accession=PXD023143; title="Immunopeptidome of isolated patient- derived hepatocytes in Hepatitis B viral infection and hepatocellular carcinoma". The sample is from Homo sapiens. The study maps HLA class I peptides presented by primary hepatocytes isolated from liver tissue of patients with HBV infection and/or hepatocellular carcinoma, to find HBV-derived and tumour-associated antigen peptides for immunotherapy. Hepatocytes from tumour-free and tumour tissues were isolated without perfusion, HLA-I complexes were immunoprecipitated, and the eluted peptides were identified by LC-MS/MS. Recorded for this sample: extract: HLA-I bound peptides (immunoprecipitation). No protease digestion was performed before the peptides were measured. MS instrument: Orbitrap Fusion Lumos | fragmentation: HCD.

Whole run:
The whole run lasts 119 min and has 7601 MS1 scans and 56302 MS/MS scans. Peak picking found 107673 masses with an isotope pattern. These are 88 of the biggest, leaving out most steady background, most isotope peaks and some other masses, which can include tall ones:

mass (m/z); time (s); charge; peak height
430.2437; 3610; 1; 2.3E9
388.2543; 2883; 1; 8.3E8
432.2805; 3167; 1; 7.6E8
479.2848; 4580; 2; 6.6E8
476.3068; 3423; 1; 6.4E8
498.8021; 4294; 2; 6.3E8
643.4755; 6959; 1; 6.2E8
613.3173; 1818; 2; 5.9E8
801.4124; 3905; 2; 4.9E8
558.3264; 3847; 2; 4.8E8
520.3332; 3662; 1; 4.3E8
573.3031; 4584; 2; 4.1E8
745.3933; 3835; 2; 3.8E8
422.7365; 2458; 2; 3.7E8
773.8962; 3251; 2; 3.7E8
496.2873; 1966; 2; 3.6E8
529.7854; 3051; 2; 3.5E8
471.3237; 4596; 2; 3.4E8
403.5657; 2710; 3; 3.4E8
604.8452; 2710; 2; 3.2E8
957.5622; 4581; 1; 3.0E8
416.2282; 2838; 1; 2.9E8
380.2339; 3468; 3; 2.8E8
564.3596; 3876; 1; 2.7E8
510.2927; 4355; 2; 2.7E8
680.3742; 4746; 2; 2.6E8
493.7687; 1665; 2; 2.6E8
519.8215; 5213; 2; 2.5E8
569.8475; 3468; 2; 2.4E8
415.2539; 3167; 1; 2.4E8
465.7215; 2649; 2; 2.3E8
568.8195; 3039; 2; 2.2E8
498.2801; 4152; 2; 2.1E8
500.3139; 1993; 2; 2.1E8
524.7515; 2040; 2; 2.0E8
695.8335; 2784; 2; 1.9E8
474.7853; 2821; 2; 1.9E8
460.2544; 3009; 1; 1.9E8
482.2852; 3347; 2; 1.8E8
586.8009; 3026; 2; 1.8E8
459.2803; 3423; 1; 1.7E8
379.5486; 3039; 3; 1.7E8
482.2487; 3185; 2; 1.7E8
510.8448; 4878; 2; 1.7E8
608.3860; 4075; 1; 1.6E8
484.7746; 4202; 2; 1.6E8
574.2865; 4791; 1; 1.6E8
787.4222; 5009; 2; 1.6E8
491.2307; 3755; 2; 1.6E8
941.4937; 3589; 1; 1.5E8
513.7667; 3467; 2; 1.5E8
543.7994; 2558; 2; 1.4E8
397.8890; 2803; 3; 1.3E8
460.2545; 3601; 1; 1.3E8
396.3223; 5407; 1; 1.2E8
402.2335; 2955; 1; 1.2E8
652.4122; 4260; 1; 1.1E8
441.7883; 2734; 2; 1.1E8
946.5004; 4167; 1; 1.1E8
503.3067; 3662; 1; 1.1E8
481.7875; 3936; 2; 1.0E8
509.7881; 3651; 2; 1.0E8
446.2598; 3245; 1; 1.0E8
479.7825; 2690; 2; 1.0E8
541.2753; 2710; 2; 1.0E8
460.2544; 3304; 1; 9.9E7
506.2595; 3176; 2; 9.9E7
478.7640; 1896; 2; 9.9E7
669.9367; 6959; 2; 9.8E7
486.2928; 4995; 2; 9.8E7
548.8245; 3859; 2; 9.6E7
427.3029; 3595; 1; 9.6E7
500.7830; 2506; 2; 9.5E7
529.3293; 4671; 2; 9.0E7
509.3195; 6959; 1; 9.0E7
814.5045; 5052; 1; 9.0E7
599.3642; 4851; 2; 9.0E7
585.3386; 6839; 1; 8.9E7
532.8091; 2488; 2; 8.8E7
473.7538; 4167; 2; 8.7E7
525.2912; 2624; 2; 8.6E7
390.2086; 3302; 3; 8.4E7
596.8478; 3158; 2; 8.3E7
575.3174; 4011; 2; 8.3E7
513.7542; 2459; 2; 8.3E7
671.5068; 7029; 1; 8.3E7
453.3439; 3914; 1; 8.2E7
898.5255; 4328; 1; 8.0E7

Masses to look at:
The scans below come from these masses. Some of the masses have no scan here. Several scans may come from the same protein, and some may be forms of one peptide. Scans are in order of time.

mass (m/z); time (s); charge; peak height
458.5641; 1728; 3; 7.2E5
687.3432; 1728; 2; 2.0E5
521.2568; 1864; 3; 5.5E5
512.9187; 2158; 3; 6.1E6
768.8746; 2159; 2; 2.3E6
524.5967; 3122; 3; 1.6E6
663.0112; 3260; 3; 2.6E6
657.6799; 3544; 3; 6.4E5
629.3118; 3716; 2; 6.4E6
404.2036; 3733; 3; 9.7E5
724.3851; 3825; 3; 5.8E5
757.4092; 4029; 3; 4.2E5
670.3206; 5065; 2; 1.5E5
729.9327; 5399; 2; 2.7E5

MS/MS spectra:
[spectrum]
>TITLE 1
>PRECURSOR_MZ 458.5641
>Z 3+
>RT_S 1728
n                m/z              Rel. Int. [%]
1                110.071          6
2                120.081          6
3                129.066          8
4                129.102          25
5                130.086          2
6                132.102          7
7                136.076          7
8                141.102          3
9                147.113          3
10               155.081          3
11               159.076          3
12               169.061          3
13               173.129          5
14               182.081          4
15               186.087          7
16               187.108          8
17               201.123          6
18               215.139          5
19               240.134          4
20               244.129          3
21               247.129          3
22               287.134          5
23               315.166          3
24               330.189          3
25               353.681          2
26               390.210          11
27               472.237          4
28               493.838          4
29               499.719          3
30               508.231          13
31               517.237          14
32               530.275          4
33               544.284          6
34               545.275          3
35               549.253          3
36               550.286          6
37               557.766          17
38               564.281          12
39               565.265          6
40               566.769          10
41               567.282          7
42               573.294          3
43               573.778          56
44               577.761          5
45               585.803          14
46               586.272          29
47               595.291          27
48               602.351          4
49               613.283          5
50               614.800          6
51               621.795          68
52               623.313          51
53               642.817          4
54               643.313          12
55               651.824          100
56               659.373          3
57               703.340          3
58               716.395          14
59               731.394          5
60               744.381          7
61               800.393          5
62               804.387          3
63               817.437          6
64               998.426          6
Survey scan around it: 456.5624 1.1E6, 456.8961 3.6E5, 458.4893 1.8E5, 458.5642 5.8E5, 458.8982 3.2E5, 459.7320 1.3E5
Fragment annotation:
b2: 129.066
y1: 132.102
y2: 247.129
y8-NH3^2+: 472.237
b11^2+: 564.281
y10-NH3^2+: 565.265
y10^2+: 573.778
b12-NH3^2+: 613.283
y11-NH3^2+: 614.800
b12^2+: 621.795
y11^2+: 623.313
y12-H2O^2+: 642.817
y12-NH3^2+: 643.313
y12^2+: 651.824
y6: 703.340
y7: 804.387
Possible sequences:
  AGVGERTREGNDL	0.99

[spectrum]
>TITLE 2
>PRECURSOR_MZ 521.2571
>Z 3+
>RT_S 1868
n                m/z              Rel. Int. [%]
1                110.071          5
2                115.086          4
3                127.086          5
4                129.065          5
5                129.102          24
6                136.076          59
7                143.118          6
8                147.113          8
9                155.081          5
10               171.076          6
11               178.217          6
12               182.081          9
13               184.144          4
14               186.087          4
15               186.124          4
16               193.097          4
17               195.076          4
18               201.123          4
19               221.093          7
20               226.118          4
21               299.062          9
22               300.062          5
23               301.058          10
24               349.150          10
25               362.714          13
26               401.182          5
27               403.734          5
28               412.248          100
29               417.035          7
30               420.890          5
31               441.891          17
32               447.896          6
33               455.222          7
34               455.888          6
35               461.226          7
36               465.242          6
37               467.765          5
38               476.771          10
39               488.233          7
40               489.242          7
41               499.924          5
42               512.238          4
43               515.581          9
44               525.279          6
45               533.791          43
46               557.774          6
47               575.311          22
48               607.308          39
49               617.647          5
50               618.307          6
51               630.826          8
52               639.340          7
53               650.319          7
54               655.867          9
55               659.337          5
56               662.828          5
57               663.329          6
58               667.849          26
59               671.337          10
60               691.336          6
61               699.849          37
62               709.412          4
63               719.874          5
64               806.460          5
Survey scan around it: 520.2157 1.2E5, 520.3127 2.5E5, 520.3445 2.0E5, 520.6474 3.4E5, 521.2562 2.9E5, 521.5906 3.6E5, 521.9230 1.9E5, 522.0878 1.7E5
Fragment annotation:
internal PG-CO: 127.086
internal GA: 129.065
immonium Y: 136.076
internal PG: 155.081
internal GQ: 186.087
a2: 193.097
b2: 221.093
internal PGA: 226.118
b3: 349.150
y8-NH3^2+: 403.734
y8^2+: 412.248
y12^3+: 447.896
y9-H2O^2+: 467.765
y9^2+: 476.771
precursor-CH4SO^3+: 499.924
precursor-NH3^3+: 515.581
y10-NH3^2+: 525.279
y10^2+: 533.791
y11-CH4SO^2+: 575.311
y11^2+: 607.308
y12-CH4SO^2+: 639.340
y12-NH3^2+: 662.828
y12-NH3^2+ isotope: 663.329
y13-CH4SO^2+: 667.849
y12^2+: 671.337
y13-NH3^2+: 691.336
y13^2+: 699.849
y7-NH3: 709.412
y8-NH3: 806.460
Possible sequences:
  YGQM[Oxidation]NEPPGARARV	0.90

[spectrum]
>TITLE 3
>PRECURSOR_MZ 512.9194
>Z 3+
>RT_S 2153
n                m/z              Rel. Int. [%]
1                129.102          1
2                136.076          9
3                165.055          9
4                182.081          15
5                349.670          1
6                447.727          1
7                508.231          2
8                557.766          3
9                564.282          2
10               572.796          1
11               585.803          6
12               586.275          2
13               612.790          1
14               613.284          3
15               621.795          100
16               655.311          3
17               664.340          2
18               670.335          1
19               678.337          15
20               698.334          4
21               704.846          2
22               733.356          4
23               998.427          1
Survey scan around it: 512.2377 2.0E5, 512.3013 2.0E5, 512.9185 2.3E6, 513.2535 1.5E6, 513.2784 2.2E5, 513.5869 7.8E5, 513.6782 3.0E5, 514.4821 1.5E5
Against scan 1, this peptide measures about 163.07 Da heavier. The peaks in common include scan 1's b11^2+ and b12^2+. Moved by the same mass, divided by the ion's charge: scan 1's y10^2+ to 655.311 (y11^2+ here), y11^2+ to 704.846 (y12^2+ here), y12^2+ to 733.356 (y13^2+ here).
Fragment annotation:
immonium Y: 136.076
y1: 182.081
b11^2+: 564.282
b12-H2O^2+: 612.790
b12-NH3^2+: 613.284
b12^2+: 621.795
y11^2+: 655.311
b13^2+: 678.337
y12^2+: 704.846
y13^2+: 733.356
Possible sequences:
  AGVGERTREGNDLY	0.90

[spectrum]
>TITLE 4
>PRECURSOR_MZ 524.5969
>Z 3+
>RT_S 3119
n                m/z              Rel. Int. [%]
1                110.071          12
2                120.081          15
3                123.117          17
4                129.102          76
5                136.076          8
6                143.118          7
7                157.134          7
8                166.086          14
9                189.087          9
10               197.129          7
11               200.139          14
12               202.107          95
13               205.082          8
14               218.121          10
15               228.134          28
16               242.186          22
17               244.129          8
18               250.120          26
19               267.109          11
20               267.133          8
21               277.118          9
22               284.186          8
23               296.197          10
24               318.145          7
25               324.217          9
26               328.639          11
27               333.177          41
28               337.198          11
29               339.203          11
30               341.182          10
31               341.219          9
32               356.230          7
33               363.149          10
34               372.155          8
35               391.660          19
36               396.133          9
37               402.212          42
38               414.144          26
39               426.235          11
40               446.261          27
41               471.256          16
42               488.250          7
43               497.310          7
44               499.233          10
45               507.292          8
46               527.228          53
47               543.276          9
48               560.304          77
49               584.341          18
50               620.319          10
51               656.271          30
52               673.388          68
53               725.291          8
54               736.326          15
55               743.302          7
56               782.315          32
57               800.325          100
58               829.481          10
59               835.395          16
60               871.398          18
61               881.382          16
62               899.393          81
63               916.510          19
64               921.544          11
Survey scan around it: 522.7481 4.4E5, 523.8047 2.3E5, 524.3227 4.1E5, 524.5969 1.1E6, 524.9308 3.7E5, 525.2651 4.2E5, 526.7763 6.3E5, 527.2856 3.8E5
Fragment annotation:
immonium H: 110.071
internal IN-CO: 200.139
y2: 205.082
internal IN: 228.134
internal LK: 242.186
internal KD: 244.129
b2: 267.109
b5^2+: 328.639
y3: 333.177
y6^2+: 337.198
internal INL: 341.219
internal NLK: 356.230
b6-H2O^2+: 363.149
b6^2+: 372.155
b7-H2O^2+: 391.660
b3-H2O: 396.133
b3: 414.144
y4: 446.261
internal NLKD: 471.256
a4: 499.233
b4: 527.228
y5-NH3: 543.276
y5: 560.304
b5: 656.271
y6: 673.388
b6-H2O: 725.291
b7-CH4SO: 736.326
b6: 743.302
b7-H2O: 782.315
b7: 800.325
y8: 829.481
b8-CH4SO: 835.395
a8: 871.398
b8-H2O: 881.382
b8: 899.393
y9: 916.510
Possible sequences:
  HEM[Oxidation]IESGVINLKDA	0.99

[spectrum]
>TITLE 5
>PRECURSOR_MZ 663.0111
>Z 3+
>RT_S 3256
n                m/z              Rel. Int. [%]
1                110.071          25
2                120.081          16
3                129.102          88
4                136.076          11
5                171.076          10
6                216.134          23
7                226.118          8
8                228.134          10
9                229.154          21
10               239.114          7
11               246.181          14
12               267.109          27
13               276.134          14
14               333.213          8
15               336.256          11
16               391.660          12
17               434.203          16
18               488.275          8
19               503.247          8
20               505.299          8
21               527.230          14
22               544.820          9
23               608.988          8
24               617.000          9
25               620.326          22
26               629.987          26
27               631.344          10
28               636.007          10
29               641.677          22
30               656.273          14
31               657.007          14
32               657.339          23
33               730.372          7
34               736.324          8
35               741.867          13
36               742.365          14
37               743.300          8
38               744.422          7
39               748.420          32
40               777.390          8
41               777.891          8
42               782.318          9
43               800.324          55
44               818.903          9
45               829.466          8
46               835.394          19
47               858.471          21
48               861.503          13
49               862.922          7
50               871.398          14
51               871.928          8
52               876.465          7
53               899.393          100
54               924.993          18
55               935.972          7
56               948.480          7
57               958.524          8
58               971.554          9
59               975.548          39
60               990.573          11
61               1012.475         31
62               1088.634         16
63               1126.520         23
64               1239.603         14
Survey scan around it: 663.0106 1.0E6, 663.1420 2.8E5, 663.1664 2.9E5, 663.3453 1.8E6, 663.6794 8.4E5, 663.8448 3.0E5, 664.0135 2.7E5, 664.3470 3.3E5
Relative to scan 4, this peptide measures about 415.24 Da heavier. The peaks in common include scan 4's b2, b4, b5, b6, b7 and b8. Shifted by that mass: that scan's y2 to 620.326 (y6 here), y3 to 748.420 (y7 here), y4 to 861.503 (y8 here), y5 to 975.548 (y9 here), y6 to 1088.634 (y10 here).
Fragment annotation:
immonium H: 110.071
internal SK: 216.134
internal IN: 228.134
y2-NH3: 229.154
a2: 239.114
y2: 246.181
b2: 267.109
y3: 333.213
b7-H2O^2+: 391.660
y9^2+: 488.275
y5: 505.299
b4: 527.230
y10^2+: 544.820
y6: 620.326
precursor-CH4SO^3+: 641.677
b5: 656.273
precursor-H2O^3+: 657.007
precursor-NH3^3+: 657.339
b7-CH4SO: 736.324
b13^2+: 741.867
b13^2+ isotope: 742.365
b6: 743.300
y7: 748.420
b14^2+: 777.390
b14^2+ isotope: 777.891
b7-H2O: 782.318
b7: 800.324
b15-H2O^2+: 818.903
b8-CH4SO: 835.394
y8: 861.503
a8: 871.398
b8: 899.393
b9-CH4SO: 948.480
y9-NH3: 958.524
y9: 975.548
b9: 1012.475
y10: 1088.634
b10: 1126.520
b11: 1239.603
Possible sequences:
  HEM[Oxidation]IESGVINLKDATSKV	0.99

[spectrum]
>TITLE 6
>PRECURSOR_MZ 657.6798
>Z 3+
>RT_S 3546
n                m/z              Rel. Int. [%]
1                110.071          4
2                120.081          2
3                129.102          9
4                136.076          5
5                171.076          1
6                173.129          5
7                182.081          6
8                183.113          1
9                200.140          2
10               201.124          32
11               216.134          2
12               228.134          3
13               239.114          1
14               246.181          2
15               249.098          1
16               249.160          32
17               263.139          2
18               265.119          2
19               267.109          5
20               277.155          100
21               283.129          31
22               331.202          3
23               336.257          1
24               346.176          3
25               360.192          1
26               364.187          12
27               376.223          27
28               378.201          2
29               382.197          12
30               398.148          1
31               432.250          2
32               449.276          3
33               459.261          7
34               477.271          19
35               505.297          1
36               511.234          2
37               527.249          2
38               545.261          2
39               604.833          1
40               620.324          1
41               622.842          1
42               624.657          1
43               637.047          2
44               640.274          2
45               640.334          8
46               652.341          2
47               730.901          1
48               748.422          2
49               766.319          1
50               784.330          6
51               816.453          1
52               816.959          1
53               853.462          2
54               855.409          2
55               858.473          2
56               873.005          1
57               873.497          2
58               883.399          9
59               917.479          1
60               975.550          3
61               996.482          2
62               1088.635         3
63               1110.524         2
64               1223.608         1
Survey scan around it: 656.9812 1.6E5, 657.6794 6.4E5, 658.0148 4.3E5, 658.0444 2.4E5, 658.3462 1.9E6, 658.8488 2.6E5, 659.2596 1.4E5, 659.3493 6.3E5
Compared with scan 5, this peptide measures about 15.99 Da lighter. Recurring here: that scan's b2, y2, y5, y6, y7, y9 and y10. Shifted by that mass: scan 5's b4 to 511.234, b5 to 640.274, b7 to 784.330, b8 to 883.399, b9 to 996.482.
Fragment annotation:
immonium H: 110.071
a2: 239.114
y2: 246.181
b2-H2O: 249.098
b2: 267.109
b3: 398.148
y5: 505.297
b4: 511.234
y6: 620.324
b5: 640.274
y14^2+: 730.901
y7: 748.422
b7-H2O: 766.319
b7: 784.330
b8: 883.399
y17^2+: 917.479
y9: 975.550
b9: 996.482
y10: 1088.635
b10: 1110.524
b11: 1223.608
Possible sequences:
  HEMIESGVINLKDATSKV	0.90

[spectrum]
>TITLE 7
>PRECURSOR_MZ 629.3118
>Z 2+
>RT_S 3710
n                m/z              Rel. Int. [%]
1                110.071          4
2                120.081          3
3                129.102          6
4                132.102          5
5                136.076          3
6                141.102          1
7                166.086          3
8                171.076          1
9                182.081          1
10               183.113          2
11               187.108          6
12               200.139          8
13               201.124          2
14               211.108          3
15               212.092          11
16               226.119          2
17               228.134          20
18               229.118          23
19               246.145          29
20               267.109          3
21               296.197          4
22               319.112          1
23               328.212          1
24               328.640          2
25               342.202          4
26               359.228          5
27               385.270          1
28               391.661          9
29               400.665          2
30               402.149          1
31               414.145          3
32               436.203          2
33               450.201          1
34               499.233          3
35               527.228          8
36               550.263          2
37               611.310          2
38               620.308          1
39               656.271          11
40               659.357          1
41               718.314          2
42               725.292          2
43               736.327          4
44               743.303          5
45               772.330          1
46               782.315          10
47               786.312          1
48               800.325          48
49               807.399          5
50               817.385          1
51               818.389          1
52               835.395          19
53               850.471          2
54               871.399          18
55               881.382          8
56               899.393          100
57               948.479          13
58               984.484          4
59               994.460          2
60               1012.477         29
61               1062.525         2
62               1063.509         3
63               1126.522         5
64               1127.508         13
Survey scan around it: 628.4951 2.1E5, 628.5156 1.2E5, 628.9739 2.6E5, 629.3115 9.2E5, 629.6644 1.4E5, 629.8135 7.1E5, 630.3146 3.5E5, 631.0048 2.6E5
Compared with scan 4, this peptide measures about 314.16 Da lighter. Shared peaks include that scan's b2, b3, b4, b5, b5^2+, b6, b7 and b8. Moved by the same mass: scan 4's y4 to 132.102 (y1 here), y5 to 246.145 (y2 here), y6 to 359.228 (y3 here).
Fragment annotation:
immonium H: 110.071
y1: 132.102
y2-H2O: 228.134
y2-NH3: 229.118
y2: 246.145
b2: 267.109
b5^2+: 328.640
y3-NH3: 342.202
y3: 359.228
b7-H2O^2+: 391.661
b7^2+: 400.665
b3: 414.145
b8^2+: 450.201
a4: 499.233
b4: 527.228
precursor-H2O^2+: 620.308
b5: 656.271
b6-H2O: 725.292
b7-CH4SO: 736.327
b6: 743.303
a7: 772.330
b7-H2O: 782.315
b7: 800.325
b8-CH4SO: 835.395
a8: 871.399
b8-H2O: 881.382
b8: 899.393
b9-CH4SO: 948.479
a9: 984.484
b9-H2O: 994.460
b9: 1012.477
b10-CH4SO: 1062.525
b10: 1126.522
Possible sequences:
  HEM[Oxidation]IESGVINL	0.99

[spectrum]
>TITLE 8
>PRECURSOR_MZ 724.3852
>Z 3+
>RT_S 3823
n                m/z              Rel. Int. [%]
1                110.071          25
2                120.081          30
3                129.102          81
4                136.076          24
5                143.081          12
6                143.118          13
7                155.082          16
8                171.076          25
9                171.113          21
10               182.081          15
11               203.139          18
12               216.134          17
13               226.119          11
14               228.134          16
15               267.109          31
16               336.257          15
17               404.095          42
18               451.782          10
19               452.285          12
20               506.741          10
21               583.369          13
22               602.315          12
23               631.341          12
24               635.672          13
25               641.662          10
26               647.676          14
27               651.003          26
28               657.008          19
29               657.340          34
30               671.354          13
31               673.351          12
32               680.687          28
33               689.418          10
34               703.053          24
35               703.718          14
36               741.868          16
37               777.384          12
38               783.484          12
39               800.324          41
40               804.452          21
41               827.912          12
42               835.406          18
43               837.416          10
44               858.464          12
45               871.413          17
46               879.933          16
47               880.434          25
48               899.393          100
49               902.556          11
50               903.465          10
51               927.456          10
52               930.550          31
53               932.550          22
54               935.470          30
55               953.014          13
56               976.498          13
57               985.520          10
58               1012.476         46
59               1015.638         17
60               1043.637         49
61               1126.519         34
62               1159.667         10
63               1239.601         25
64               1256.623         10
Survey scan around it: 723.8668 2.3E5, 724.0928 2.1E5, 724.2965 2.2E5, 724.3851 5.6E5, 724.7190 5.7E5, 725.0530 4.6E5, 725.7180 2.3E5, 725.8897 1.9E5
Against scan 5, the neutral mass is about 184.12 Da heavier. The peaks in common include scan 5's b2, b7, b8, b9, b10, b11, b13^2+ and b14^2+. Moved by the same mass: that scan's y5 to 689.418 (y7 here), y6 to 804.452 (y8 here), y9 to 1159.667 (y11 here).
Fragment annotation:
immonium H: 110.071
y2: 203.139
b2: 267.109
b9^2+: 506.741
y7: 689.418
precursor-CH4SO^3+: 703.053
b13^2+: 741.868
b14^2+: 777.384
b7: 800.324
y8: 804.452
b15^2+: 827.912
b8: 899.393
b17^2+: 935.470
y18^2+: 953.014
b18-NH3^2+: 976.498
b9: 1012.476
b10: 1126.519
y11: 1159.667
b11: 1239.601
Possible sequences:
  HEM[Oxidation]IESGVINLKDATSKVAL	0.99

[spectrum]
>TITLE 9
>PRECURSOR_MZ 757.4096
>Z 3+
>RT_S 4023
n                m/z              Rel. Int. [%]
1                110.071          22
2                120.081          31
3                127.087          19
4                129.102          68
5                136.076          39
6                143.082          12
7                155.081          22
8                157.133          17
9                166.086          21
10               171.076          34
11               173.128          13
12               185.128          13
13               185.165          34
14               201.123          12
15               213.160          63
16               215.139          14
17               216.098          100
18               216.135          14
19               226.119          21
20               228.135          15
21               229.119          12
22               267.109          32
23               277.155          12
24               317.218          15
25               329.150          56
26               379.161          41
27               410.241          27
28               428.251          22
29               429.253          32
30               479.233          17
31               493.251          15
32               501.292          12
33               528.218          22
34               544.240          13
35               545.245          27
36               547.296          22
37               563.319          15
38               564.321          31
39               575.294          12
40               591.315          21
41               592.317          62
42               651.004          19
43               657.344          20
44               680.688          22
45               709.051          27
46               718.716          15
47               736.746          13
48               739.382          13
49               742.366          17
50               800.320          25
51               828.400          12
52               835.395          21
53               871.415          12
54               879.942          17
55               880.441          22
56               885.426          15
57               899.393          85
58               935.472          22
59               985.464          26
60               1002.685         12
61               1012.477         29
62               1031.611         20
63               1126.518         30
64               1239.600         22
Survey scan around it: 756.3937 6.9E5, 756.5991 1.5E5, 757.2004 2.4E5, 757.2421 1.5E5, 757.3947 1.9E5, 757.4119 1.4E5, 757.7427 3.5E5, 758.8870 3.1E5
Against scan 8, the neutral mass is about 99.07 Da heavier. Shared peaks include that scan's b2, b7, b8, b9, b10, b11 and b17^2+.
Fragment annotation:
immonium H: 110.071
y2-H2O: 213.160
b2: 267.109
b7: 800.320
b8-CH4SO: 835.395
b8: 899.393
b17^2+: 935.472
b9: 1012.477
y10: 1031.611
b10: 1126.518
b11: 1239.600
Possible sequences:
  HEM[Oxidation]IESGVINLKDATSKVALV	0.90

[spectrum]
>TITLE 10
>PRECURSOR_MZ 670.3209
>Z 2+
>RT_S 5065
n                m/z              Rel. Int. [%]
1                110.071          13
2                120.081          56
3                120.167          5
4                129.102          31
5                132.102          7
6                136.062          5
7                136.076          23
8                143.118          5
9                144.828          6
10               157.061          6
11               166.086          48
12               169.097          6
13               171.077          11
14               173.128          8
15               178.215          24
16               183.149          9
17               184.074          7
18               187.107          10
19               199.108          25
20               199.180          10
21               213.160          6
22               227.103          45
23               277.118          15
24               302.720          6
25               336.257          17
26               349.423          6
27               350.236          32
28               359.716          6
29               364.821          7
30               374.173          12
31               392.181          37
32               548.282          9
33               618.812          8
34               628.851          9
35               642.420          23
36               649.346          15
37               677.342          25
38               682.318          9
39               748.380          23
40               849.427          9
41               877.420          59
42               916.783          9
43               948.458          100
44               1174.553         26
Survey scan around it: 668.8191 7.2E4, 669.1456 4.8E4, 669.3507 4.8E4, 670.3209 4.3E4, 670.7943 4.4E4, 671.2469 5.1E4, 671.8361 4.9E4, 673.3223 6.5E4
Fragment annotation:
immonium H: 110.071
immonium F: 120.081
y1: 166.086
internal AP: 169.097
internal PE-CO: 199.108
internal PE: 227.103
y2-H2O: 277.118
y3-H2O: 374.173
y3: 392.181
internal PIHAE: 548.282
a6: 649.346
b6: 677.342
b7: 748.380
a8: 849.427
b8: 877.420
b9: 948.458
b11: 1174.553
Possible sequences:
  [Gln->pyro-Glu]-QFAPIHAEAPEF	0.90

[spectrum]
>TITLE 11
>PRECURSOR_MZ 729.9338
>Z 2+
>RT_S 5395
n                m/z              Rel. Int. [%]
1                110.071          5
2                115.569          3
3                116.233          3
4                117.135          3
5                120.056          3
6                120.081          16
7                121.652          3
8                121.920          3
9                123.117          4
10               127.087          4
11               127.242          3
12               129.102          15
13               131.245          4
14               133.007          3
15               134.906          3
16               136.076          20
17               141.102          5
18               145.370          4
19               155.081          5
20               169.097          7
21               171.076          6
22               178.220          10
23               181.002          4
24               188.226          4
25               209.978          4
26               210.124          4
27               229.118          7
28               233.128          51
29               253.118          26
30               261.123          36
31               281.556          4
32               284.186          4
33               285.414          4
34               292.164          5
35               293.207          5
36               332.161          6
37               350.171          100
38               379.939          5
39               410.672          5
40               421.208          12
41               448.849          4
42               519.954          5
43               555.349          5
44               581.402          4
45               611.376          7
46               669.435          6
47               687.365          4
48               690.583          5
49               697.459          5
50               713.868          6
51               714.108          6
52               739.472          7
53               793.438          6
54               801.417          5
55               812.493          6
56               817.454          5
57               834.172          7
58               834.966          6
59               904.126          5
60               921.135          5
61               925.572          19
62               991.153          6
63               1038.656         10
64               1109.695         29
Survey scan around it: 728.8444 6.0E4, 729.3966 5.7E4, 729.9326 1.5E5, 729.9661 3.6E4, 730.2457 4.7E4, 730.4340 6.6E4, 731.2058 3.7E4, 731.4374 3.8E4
Fragment annotation:
immonium Y: 136.076
y2: 253.118
y3-H2O: 332.161
y3: 350.171
y4: 421.208
b11^2+: 555.349
b7: 697.459
b8: 812.493
b9: 925.572
b10: 1038.656
b11: 1109.695
Possible sequences:
  VTGIKVVDLLAPYA	0.90

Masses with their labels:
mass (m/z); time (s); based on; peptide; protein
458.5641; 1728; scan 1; AGVGERTREGNDL; ATP5F1B
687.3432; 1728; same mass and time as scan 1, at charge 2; AGVGERTREGNDL; ATP5F1B
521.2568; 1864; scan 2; YGQM[Oxidation]NEPPGARARV; ATP5F1B
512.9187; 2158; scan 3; AGVGERTREGNDLY; ATP5F1B
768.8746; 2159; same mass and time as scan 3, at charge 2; AGVGERTREGNDLY; ATP5F1B
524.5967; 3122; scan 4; HEM[Oxidation]IESGVINLKDA; ATP5F1B
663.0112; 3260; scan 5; HEM[Oxidation]IESGVINLKDATSKV; ATP5F1B
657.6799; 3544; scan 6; HEMIESGVINLKDATSKV; ATP5F1B
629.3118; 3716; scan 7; HEM[Oxidation]IESGVINL; ATP5F1B
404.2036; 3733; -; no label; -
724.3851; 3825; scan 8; HEM[Oxidation]IESGVINLKDATSKVAL; ATP5F1B
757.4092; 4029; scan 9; HEM[Oxidation]IESGVINLKDATSKVALV; ATP5F1B
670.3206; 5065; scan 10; [Gln->pyro-Glu]-QFAPIHAEAPEF; ATP5F1B
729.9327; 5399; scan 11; VTGIKVVDLLAPYA; ATP5F1B

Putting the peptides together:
- Scans 1, 2, 3, 4, 5, 6, 7, 8, 9, 10 and 11: 10 peptides of ATP synthase F(1) complex subunit beta, mitochondrial (ATP5F1B, P06576). These scans cover residues 162-173, 184-197 and 234-282 of its 529 residues.